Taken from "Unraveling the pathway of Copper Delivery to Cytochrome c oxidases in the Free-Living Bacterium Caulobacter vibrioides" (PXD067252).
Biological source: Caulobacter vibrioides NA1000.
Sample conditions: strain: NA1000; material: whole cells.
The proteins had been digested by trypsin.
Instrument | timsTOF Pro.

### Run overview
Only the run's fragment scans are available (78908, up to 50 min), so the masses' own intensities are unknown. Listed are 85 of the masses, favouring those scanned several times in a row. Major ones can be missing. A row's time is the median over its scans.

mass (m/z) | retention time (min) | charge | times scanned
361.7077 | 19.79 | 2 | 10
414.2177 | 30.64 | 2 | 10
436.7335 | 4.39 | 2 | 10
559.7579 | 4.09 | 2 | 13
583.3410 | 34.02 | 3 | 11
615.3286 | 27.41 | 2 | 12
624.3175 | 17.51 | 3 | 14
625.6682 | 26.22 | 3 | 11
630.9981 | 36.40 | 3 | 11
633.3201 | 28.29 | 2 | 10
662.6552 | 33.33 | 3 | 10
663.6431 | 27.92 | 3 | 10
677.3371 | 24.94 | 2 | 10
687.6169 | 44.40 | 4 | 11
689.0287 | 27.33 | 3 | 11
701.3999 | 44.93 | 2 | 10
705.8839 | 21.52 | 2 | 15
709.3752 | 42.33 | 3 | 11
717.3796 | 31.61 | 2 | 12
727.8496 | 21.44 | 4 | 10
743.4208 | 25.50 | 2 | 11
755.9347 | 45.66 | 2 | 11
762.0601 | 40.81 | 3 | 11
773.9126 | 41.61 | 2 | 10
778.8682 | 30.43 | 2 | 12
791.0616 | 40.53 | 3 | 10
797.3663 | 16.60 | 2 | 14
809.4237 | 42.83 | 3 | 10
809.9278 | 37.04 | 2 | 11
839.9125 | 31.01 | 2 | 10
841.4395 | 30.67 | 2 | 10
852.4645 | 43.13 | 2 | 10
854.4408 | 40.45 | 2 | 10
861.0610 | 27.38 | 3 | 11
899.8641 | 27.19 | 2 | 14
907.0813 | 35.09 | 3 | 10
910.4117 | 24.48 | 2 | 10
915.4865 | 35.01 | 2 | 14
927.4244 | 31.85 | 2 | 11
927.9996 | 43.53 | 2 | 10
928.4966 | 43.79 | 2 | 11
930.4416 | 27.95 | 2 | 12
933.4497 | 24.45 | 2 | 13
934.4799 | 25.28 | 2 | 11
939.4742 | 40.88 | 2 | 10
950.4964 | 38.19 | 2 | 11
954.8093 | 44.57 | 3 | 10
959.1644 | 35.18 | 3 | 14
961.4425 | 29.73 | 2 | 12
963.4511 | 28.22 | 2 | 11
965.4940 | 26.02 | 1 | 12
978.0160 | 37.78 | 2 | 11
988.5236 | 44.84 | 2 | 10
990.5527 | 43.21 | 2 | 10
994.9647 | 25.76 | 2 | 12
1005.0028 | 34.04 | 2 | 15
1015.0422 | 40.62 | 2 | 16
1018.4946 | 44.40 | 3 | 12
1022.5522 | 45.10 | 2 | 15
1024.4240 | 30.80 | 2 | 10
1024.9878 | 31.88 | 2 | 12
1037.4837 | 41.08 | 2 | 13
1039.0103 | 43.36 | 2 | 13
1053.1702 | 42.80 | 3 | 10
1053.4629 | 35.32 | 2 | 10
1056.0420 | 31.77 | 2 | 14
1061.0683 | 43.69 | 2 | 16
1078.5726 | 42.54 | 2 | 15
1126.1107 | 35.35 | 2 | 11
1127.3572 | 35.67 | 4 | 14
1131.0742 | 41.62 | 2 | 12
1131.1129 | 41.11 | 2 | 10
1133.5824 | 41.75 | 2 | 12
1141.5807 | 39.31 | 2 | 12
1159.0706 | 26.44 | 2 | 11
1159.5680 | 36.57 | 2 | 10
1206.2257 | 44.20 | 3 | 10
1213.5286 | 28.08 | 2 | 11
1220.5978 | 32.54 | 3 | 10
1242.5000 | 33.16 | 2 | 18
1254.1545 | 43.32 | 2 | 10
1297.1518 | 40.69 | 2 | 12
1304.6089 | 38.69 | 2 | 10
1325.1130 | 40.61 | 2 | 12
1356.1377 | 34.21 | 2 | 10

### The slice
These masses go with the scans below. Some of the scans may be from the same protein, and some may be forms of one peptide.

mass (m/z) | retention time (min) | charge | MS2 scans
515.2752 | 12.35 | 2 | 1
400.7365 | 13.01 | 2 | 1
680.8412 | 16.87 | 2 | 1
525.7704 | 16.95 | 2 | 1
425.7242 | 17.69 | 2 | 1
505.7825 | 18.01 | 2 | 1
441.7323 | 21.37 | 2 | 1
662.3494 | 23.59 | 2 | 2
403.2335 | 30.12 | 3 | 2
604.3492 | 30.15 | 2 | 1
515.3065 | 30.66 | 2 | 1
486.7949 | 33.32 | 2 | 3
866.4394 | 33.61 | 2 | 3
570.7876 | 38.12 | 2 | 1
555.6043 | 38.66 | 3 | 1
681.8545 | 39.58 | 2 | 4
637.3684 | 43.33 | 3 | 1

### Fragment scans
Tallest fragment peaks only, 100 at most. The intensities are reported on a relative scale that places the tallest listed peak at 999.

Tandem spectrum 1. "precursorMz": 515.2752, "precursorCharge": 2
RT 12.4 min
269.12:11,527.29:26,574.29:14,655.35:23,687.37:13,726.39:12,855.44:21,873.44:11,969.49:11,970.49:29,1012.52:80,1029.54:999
First choice: RGEIAQAER (prob. 0.90)
From: Tetratricopeptide repeat family protein (CCNA_01479, A0A0H3C7F9)
Identified fragments:
y5 574.29
y6 687.37
y8 873.44
b5 527.29
b6 655.35
b7 726.39
b8 855.44
parent 1029.54

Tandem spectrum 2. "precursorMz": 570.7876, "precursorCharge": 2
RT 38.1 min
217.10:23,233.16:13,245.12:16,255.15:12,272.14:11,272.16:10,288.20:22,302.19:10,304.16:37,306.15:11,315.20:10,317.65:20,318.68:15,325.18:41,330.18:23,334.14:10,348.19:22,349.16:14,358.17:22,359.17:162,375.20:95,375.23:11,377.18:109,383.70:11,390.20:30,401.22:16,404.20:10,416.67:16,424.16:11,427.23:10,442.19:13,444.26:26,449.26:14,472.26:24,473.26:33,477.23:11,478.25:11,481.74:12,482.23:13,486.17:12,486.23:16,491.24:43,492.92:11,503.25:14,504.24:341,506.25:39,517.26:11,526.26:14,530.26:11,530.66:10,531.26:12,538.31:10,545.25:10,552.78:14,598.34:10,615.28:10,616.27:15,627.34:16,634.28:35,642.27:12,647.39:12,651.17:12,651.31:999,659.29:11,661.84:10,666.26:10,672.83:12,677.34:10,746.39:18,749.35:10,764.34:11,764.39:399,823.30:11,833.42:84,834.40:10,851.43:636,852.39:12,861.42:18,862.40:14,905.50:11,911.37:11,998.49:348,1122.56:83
First choice: AAFSIFEAER (prob. 0.99)
From: Tetratricopeptide repeat family protein (CCNA_01479, A0A0H3C7F9)
Identified fragments:
y2 304.16
y3 375.20
y4 504.24
y5 651.31
y6 764.39
y7 851.43
y8 998.49
b4 377.18
y3-NH3 358.17
y4-H2O 486.23
y5-NH3 634.28
y6-H2O 746.39
y7-H2O 833.42
y7-NH3 834.40
y8-NH3++ 491.24
y9-H2O++ 526.26
b3-H2O 272.14
b4-H2O 359.17
b5-H2O 472.26
int. IFE 390.20

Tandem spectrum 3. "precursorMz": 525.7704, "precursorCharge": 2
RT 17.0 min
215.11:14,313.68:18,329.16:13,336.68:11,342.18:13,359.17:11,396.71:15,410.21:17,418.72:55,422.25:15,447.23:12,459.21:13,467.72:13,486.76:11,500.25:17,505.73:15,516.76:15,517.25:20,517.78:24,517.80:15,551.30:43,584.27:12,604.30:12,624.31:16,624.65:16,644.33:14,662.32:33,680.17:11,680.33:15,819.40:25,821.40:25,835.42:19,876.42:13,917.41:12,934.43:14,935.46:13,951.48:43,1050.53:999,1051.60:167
First choice: VDRETAFGR (prob. 0.99)
From: Tetratricopeptide repeat family protein (CCNA_01479, A0A0H3C7F9)
Identified fragments:
y5 551.30
y6 680.33
y7++ 418.72
y8 951.48
b4 500.25
b7 819.40
b7++ 410.21
b8 876.42
y2-NH3 215.11
y6-H2O 662.32
y8-NH3 934.43
y8-NH3++ 467.72
b5-NH3 584.27
parent-H2O++ 516.76
parent-NH3++ 517.25
parent 1050.53

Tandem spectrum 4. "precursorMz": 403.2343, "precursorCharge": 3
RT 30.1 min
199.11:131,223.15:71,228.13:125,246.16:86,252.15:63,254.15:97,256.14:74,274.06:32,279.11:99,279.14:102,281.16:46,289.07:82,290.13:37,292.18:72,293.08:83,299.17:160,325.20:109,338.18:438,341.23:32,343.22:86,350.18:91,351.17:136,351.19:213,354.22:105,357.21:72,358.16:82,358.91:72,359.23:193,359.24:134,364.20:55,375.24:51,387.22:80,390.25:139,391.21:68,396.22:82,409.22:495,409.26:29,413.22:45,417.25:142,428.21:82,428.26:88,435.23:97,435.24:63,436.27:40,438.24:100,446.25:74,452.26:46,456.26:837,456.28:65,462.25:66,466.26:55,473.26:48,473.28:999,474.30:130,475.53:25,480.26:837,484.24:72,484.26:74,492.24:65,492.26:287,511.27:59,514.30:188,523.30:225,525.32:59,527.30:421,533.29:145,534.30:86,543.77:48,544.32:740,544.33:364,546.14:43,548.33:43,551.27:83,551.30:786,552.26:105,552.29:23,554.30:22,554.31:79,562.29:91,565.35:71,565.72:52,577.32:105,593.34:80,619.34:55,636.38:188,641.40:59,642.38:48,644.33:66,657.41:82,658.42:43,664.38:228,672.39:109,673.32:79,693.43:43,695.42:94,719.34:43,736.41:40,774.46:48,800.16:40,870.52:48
First choice: SLHAAALANLAR (prob. 0.99)
From: Tetratricopeptide repeat family protein (CCNA_01479, A0A0H3C7F9)
Identified fragments:
y2 246.16
y3 359.24
y4 473.28
y5 544.32
y6 657.41
y9 870.52
b3 338.18
b4 409.22
b5 480.26
b6 551.30
b7 664.38
y4-NH3 456.26
y5-NH3 527.30
b4-H2O 391.21
b5-H2O 462.25
b6-H2O 533.29
b10-NH3++ 473.26
a5 452.26
a6 523.30
a7 636.38
int. NL 228.13
int. LAN 299.17

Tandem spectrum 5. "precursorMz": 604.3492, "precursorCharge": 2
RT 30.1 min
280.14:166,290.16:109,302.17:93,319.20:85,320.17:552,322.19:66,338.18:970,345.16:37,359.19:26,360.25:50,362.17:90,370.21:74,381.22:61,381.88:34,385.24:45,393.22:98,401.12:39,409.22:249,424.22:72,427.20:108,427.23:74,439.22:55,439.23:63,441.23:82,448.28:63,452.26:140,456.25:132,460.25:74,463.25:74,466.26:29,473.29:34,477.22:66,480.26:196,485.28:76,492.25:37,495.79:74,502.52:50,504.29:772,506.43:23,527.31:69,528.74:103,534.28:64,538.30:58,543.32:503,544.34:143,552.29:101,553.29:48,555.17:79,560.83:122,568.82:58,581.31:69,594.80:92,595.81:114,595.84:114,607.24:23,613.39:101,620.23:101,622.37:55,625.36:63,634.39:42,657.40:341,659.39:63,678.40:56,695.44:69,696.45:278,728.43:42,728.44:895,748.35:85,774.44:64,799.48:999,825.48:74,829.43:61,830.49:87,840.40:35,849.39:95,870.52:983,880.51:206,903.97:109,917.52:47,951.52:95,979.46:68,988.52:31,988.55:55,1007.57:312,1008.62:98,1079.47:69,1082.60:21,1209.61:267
Same neutral mass as scan 4, in a different charge state and at about the same time. Shared peaks include that scan's b3, b4, b5, y4, y6 and y9.
First choice: SLHAAALANLAR (prob. 0.99)
From: Tetratricopeptide repeat family protein (CCNA_01479, A0A0H3C7F9)
Identified fragments:
y4 473.29
y6 657.40
y7 728.44
y8 799.48
y9 870.52
y10 1007.57
y10++ 504.29
y11++ 560.83
b3 338.18
b4 409.22
b5 480.26
y4-NH3 456.25
b3-H2O 320.17
a4 381.22
a5 452.26
int. HAA 280.14
int. LHA 322.19

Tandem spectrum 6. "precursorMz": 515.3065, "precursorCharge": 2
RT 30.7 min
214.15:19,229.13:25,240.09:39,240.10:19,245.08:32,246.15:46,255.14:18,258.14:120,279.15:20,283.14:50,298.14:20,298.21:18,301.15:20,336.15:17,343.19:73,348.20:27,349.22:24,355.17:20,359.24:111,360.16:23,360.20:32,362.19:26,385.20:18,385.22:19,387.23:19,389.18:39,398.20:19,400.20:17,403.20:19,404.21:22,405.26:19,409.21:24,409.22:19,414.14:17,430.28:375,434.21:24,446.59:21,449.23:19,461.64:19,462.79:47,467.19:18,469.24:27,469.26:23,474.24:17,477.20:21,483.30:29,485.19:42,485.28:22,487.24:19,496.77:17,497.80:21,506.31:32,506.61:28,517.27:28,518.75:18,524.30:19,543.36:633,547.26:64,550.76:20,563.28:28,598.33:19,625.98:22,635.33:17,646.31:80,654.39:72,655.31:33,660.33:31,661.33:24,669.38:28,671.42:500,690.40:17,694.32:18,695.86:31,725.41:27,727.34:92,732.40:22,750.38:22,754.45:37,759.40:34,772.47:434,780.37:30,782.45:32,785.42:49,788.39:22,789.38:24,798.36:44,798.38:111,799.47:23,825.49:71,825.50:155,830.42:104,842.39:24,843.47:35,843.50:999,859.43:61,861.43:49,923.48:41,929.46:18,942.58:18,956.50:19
First choice: SVATQLALAR (prob. 0.99)
From: Tetratricopeptide repeat family protein (CCNA_01479, A0A0H3C7F9)
Identified fragments:
y2 246.15
y3 359.24
y4 430.28
y5 543.36
y6 671.42
y7 772.47
y8 843.50
y9 942.58
b3 258.14
b5 487.24
y2-NH3 229.13
y6-NH3 654.39
y7-H2O 754.45
y8-H2O 825.50
y9-H2O++ 462.79
b5-H2O 469.24
parent-H2O++ 506.31
int. ATQ-H2O 283.14
int. ATQ 301.15

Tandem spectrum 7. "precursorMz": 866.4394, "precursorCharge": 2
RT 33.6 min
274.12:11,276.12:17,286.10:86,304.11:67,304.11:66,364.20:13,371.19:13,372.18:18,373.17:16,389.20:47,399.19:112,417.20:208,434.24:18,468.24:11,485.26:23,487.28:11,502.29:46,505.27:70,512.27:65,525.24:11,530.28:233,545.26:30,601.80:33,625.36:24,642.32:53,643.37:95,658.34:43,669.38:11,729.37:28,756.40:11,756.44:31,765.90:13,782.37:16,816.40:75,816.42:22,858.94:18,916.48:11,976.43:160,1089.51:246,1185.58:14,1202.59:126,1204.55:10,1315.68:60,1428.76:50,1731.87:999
First choice: SDTLIILC[Carbamidomethyl]SSHAATSR (prob. 0.99)
From: Tetratricopeptide repeat family protein (CCNA_01479, A0A0H3C7F9)
Identified fragments:
y4 434.24
y5 505.27
y6 642.32
y7 729.37
y8 816.40
y9 976.43
y10 1089.51
y10++ 545.26
y11 1202.59
y11++ 601.80
y12 1315.68
y12++ 658.34
y13 1428.76
b3 304.11
b4 417.20
b5 530.28
b6 643.37
b7 756.44
b8 916.48
y11-NH3 1185.58
y14-H2O++ 756.40
b3-H2O 286.10
b4-H2O 399.19
b5-H2O 512.27
b6-H2O 625.36
a3 276.12
a4 389.20
a5 502.29
parent 1731.87
int. LC[Carbamidomethyl] 274.12

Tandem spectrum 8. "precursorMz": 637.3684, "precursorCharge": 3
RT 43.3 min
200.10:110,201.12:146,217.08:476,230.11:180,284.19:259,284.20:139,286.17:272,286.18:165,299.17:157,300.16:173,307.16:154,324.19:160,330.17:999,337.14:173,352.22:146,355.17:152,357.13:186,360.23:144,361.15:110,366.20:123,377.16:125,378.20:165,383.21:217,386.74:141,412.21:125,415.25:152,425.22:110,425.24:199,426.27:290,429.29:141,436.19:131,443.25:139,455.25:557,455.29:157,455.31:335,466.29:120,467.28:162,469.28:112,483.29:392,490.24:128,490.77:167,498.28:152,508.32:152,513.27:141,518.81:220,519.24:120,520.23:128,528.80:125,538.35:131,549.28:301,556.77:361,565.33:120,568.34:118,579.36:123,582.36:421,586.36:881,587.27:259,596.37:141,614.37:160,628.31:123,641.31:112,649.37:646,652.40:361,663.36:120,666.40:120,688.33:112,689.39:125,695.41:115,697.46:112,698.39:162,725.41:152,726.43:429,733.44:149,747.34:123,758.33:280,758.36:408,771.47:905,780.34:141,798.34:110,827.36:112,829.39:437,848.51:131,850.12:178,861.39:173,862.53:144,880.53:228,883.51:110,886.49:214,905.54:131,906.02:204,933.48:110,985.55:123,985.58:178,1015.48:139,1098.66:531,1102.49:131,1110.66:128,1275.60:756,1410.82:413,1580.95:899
First choice: TDLLGLAQLVDGKPSAAIK (prob. 0.99)
From: Tetratricopeptide repeat family protein (CCNA_01479, A0A0H3C7F9)
Identified fragments:
y6 586.36
y8 771.47
y9 886.49
y10 985.58
y11 1098.66
y13++ 649.37
y14 1410.82
y16 1580.95
b2 217.08
b3 330.17
b4 443.25
y6-H2O 568.34
b4-H2O 425.24
int. SAA 230.11
int. LAQL 426.27

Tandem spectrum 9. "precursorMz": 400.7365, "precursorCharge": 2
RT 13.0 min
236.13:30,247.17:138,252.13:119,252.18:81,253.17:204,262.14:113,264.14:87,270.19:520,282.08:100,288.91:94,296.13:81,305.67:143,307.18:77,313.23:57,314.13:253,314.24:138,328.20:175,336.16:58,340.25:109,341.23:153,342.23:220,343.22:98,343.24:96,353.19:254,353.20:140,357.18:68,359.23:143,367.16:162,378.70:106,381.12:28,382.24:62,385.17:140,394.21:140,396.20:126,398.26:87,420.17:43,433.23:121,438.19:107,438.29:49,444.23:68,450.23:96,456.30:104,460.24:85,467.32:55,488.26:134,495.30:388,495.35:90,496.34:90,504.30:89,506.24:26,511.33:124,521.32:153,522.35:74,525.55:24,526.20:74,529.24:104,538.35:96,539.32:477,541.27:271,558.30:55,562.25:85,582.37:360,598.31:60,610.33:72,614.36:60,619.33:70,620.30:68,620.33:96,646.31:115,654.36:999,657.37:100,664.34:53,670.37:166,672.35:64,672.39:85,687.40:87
First choice: LRAPTDK (prob. 0.95)
From: Tetratricopeptide repeat family protein (CCNA_01479, A0A0H3C7F9)
Identified fragments:
y2 262.14
y4 460.24
b2 270.19
b3 341.23
b4 438.29
b5 539.32
b6 654.36
b2-H2O 252.18
b2-NH3 253.17
b5-H2O 521.32
a3 313.23

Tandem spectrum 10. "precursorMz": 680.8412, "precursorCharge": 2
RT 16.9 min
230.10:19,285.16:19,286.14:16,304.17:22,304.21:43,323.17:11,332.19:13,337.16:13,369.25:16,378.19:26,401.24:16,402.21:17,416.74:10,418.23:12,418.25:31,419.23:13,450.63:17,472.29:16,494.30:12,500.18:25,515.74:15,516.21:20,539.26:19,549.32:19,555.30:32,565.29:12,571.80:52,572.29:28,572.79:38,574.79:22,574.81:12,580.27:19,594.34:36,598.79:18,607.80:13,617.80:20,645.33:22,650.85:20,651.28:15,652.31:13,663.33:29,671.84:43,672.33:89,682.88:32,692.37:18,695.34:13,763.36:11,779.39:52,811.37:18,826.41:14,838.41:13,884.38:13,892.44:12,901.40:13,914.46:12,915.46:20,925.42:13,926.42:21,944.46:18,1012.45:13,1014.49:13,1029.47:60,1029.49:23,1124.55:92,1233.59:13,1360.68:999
First choice: AFISYSHHDRK (prob. 0.99)
From: Tetratricopeptide repeat family protein (CCNA_01479, A0A0H3C7F9)
Identified fragments:
y3 418.25
y4 555.30
y5 692.37
y6 779.39
y8 1029.49
y9++ 571.80
y10++ 645.33
b3 332.19
b4 419.23
b10++ 607.80
y8-NH3 1012.45
y9-H2O 1124.55
b8-H2O 925.42
b10-H2O++ 598.79
parent-H2O++ 671.84
parent-NH3++ 672.33
parent 1360.68

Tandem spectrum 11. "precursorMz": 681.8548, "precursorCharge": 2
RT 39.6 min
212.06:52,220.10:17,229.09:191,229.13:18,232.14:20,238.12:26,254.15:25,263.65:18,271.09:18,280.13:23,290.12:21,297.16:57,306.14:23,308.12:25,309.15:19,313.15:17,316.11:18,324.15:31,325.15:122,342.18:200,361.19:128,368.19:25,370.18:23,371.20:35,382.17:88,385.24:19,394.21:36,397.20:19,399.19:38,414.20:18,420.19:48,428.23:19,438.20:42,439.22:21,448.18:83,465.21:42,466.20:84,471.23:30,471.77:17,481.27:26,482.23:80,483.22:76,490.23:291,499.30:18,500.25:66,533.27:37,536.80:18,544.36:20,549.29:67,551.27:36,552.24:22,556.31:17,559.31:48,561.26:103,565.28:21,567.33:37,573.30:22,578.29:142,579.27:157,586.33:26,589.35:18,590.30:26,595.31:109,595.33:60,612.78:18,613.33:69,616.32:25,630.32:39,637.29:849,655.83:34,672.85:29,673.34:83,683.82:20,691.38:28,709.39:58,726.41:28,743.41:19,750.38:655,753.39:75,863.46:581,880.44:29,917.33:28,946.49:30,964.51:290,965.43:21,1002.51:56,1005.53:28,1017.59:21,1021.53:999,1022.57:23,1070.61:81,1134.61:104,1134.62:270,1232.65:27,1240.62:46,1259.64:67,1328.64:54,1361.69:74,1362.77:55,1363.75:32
First choice: NNLGTLLFEEGR (prob. 0.99)
From: Tetratricopeptide repeat family protein (CCNA_01479, A0A0H3C7F9)
Identified fragments:
y3 361.19
y4 490.23
y5 637.29
y6 750.38
y7 863.46
y8 964.51
y9 1021.53
y10 1134.61
b2 229.09
b3 342.18
b5 500.25
b6 613.33
b7 726.41
y8-H2O 946.49
y11-NH3++ 616.32
b2-NH3 212.06
b3-NH3 325.15
b4-NH3 382.17
b5-H2O 482.23
b5-NH3 483.22
b7-NH3 709.39
parent-H2O++ 672.85
parent-NH3++ 673.34
int. LGTL 385.24

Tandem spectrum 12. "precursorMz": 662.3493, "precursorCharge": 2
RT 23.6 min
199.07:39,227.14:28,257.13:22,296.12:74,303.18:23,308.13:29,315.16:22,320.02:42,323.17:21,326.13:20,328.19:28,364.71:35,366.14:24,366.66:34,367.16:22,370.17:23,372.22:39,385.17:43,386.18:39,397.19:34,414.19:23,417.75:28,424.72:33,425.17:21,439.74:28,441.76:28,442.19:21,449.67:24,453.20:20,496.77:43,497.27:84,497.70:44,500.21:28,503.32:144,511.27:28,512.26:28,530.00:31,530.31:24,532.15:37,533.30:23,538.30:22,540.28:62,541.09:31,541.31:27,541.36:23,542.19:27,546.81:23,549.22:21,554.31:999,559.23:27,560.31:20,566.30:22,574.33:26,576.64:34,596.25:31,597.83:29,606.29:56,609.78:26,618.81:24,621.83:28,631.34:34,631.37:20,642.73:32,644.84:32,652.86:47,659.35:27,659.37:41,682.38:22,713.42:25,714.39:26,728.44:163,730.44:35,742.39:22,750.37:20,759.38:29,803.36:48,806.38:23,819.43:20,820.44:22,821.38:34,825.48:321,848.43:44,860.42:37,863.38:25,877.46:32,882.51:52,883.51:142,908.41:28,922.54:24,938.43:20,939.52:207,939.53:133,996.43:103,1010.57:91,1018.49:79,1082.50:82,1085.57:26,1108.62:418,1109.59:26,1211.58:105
First choice: ESPAGGPPQSGVLK (prob. 0.99)
From: Tetratricopeptide repeat family protein (CCNA_01479, A0A0H3C7F9)
Identified fragments:
y5 503.32
y6 631.37
y7 728.44
y7++ 364.71
y8 825.48
y9 882.51
y9++ 441.76
y10 939.52
y11 1010.57
y12++ 554.31
y13++ 597.83
b4 385.17
b5 442.19
b9 821.38
b10 908.41
y11-H2O++ 496.77
y11-NH3++ 497.27
b2-H2O 199.07
b3-H2O 296.12
b4-H2O 367.16
b9-H2O 803.36
int. PPQ 323.17

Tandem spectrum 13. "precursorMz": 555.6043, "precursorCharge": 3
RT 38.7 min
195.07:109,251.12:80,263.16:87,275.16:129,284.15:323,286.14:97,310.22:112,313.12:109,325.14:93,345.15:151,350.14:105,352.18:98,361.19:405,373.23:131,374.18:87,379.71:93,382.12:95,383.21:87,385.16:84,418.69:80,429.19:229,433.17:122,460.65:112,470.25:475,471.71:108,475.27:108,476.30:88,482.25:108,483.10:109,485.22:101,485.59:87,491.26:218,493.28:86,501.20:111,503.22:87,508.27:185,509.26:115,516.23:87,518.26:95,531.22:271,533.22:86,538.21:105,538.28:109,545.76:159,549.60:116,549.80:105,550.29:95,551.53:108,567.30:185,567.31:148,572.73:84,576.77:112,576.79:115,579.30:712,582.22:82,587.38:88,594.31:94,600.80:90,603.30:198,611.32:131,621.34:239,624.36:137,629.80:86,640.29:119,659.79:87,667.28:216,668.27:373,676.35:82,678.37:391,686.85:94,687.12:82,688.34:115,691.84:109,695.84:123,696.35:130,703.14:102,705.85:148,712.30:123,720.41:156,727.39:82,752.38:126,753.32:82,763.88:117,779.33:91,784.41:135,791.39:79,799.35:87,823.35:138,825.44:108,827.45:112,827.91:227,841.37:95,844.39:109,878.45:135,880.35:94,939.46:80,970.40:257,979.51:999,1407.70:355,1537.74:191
First choice: QEGYAHPGFVAFWR (prob. 0.99)
From: Tetratricopeptide repeat family protein (CCNA_01479, A0A0H3C7F9)
Identified fragments:
y2 361.19
y3 508.27
y4 579.30
y5 678.37
y6 825.44
y8 979.51
y10++ 594.31
y12 1407.70
y12-NH3++ 695.84
b5-H2O 531.22
b6-H2O 668.27
b8-NH3 823.35
b9-NH3 970.40
b9-H2O++ 485.22
parent-H2O+++ 549.60
int. EGY 350.14
int. GYAH 429.19

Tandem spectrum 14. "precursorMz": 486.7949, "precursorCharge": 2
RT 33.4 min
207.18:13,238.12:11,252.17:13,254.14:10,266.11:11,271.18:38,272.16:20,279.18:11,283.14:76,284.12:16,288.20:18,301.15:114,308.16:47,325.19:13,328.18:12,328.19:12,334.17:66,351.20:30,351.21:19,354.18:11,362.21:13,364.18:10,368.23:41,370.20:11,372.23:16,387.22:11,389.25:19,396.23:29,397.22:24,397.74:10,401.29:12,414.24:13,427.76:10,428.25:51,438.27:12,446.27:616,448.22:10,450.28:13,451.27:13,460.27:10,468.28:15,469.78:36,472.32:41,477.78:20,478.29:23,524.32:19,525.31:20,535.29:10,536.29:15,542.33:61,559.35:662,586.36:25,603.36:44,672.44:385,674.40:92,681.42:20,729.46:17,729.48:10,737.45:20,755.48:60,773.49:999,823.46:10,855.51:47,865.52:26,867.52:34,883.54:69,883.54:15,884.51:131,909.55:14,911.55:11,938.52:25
First choice: AQTLLGTIR (prob. 0.99)
From: Tetratricopeptide repeat family protein (CCNA_01479, A0A0H3C7F9)
Identified fragments:
y3 389.25
y4 446.27
y5 559.35
y6 672.44
y7 773.49
y8++ 451.27
b3 301.15
b4 414.24
y2-NH3 271.18
y3-NH3 372.23
y5-NH3 542.33
y7-H2O 755.48
y8-H2O 883.54
y8-NH3 884.51
b3-H2O 283.14
b3-NH3 284.12
b4-H2O 396.23
parent-H2O++ 477.78
int. LGT 272.16
Probably co-isolated: DGQAMALLR (2+, m/z 487.76): y3 401.29, y4 472.32, y5 603.36, y6 674.40

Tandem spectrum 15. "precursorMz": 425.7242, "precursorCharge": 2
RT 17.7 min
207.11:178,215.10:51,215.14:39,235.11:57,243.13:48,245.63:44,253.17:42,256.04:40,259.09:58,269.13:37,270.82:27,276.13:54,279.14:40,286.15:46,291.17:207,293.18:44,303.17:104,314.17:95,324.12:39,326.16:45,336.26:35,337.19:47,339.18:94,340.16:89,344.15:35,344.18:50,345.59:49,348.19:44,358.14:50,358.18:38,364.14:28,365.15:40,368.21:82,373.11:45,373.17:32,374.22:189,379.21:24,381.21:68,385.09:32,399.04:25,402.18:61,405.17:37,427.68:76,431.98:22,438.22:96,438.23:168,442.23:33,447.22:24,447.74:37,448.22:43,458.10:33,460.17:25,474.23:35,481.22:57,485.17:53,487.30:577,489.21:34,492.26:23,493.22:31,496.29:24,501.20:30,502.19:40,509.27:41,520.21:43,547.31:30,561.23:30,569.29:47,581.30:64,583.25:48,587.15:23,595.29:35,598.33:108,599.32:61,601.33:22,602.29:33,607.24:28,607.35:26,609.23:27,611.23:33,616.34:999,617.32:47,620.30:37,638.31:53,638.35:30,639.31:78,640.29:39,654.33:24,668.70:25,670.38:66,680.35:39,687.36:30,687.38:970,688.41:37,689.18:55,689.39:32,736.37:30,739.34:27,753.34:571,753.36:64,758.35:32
First choice: YAELAQR (prob. 0.99)
From: Tetratricopeptide repeat family protein (CCNA_01479, A0A0H3C7F9)
Identified fragments:
y2 303.17
y3 374.22
y4 487.30
y5 616.34
y6 687.38
b3 364.14
y2-NH3 286.15
y5-H2O 598.33
y5-NH3 599.32
a2 207.11
int. EL-CO 215.14
int. EL 243.13
int. AEL 314.17
int. ELAQ 442.23
Probably co-isolated: VDEAFGSK (2+, m/z 426.71): b2 215.10, y3 291.17, b3 344.15, y4 438.23, y5 509.27, y6 638.31, y7 753.34

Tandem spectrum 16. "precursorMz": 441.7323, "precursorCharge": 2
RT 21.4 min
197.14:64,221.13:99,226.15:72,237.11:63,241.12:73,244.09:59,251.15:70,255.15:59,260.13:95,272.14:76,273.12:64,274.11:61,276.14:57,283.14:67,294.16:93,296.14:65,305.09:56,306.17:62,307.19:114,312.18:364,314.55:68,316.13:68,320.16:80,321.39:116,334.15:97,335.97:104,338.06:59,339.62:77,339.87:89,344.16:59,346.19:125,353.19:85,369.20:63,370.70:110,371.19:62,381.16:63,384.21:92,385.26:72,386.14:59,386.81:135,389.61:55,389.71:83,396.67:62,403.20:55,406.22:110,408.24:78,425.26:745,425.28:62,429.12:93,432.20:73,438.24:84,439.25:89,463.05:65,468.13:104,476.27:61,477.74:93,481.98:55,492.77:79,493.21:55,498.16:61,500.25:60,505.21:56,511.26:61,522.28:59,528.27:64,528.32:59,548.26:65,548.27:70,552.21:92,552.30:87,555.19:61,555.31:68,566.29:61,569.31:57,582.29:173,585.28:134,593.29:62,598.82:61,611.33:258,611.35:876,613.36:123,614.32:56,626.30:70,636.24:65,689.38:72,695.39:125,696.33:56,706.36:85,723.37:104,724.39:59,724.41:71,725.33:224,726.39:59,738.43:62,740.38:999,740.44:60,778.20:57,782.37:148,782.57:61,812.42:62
First choice: AAEWLHR (prob. 0.95)
From: Tetratricopeptide repeat family protein (CCNA_01479, A0A0H3C7F9)
Identified fragments:
y2 312.18
y3 425.26
y4 611.35
y4++ 306.17
y5 740.38
y5++ 370.70
y6++ 406.22
y3-NH3 408.24
int. AEWL 500.25

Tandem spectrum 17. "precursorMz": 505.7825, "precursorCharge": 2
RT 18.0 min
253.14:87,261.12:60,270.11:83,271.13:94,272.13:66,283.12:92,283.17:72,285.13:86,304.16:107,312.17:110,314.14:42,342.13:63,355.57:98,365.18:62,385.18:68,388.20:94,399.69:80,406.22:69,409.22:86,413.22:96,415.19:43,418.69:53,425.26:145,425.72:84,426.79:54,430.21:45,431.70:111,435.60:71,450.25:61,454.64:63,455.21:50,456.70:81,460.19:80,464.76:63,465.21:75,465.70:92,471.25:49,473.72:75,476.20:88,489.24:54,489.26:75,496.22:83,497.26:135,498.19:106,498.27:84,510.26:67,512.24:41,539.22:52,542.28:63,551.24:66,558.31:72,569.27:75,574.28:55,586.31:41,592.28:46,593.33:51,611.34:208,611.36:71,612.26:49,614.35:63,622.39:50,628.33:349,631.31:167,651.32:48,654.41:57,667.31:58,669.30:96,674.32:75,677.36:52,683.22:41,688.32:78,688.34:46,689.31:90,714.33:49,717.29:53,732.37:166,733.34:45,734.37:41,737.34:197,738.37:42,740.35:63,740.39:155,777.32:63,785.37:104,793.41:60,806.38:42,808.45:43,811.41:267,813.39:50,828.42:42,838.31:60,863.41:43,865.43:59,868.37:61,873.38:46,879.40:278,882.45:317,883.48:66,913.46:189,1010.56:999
Relative to scan 16, the neutral mass is about 128.10 Da heavier. The peaks in common include that scan's y2, y3, y4, y5 and y6++.
First choice: KAAEWLHR (prob. 0.99)
From: Tetratricopeptide repeat family protein (CCNA_01479, A0A0H3C7F9)
Identified fragments:
y2 312.17
y3 425.26
y4 611.34
y5 740.39
y6 811.41
y6++ 406.22
y7 882.45
b5 586.31
y4-H2O 593.33
y6-H2O 793.41
y7-NH3 865.43
b5-NH3 569.27
parent-NH3++ 497.26

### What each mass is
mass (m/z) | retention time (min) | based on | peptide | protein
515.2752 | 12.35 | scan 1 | RGEIAQAER | Tetratricopeptide repeat family protein (A0A0H3C7F9)
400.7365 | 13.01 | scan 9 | LRAPTDK | Tetratricopeptide repeat family protein (A0A0H3C7F9)
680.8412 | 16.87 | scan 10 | AFISYSHHDRK | Tetratricopeptide repeat family protein (A0A0H3C7F9)
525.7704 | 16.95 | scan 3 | VDRETAFGR | Tetratricopeptide repeat family protein (A0A0H3C7F9)
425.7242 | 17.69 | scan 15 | YAELAQR | Tetratricopeptide repeat family protein (A0A0H3C7F9)
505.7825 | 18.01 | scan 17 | KAAEWLHR | Tetratricopeptide repeat family protein (A0A0H3C7F9)
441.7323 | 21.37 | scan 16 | AAEWLHR | Tetratricopeptide repeat family protein (A0A0H3C7F9)
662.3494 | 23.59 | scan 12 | ESPAGGPPQSGVLK | Tetratricopeptide repeat family protein (A0A0H3C7F9)
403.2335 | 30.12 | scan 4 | SLHAAALANLAR | Tetratricopeptide repeat family protein (A0A0H3C7F9)
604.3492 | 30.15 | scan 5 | SLHAAALANLAR | Tetratricopeptide repeat family protein (A0A0H3C7F9)
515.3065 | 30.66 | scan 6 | SVATQLALAR | Tetratricopeptide repeat family protein (A0A0H3C7F9)
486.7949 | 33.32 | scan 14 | AQTLLGTIR | Tetratricopeptide repeat family protein (A0A0H3C7F9)
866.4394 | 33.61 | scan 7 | SDTLIILC[Carbamidomethyl]SSHAATSR | Tetratricopeptide repeat family protein (A0A0H3C7F9)
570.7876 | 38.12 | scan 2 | AAFSIFEAER | Tetratricopeptide repeat family protein (A0A0H3C7F9)
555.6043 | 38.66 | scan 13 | QEGYAHPGFVAFWR | Tetratricopeptide repeat family protein (A0A0H3C7F9)
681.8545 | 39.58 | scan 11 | NNLGTLLFEEGR | Tetratricopeptide repeat family protein (A0A0H3C7F9)
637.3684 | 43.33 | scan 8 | TDLLGLAQLVDGKPSAAIK | Tetratricopeptide repeat family protein (A0A0H3C7F9)

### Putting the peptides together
- Scans 1, 2, 3, 4, 5, 6, 7, 8, 9, 10, 11, 12, 13, 14, 15, 16 and 17: 16 peptides of Tetratricopeptide repeat family protein (CCNA_01479, A0A0H3C7F9). These scans cover residues 9-26, 76-91, 273-281, 332-340, 345-351, 371-382, 392-408, 462-471, 532-543, 594-621 and 660-687 of its 687 residues.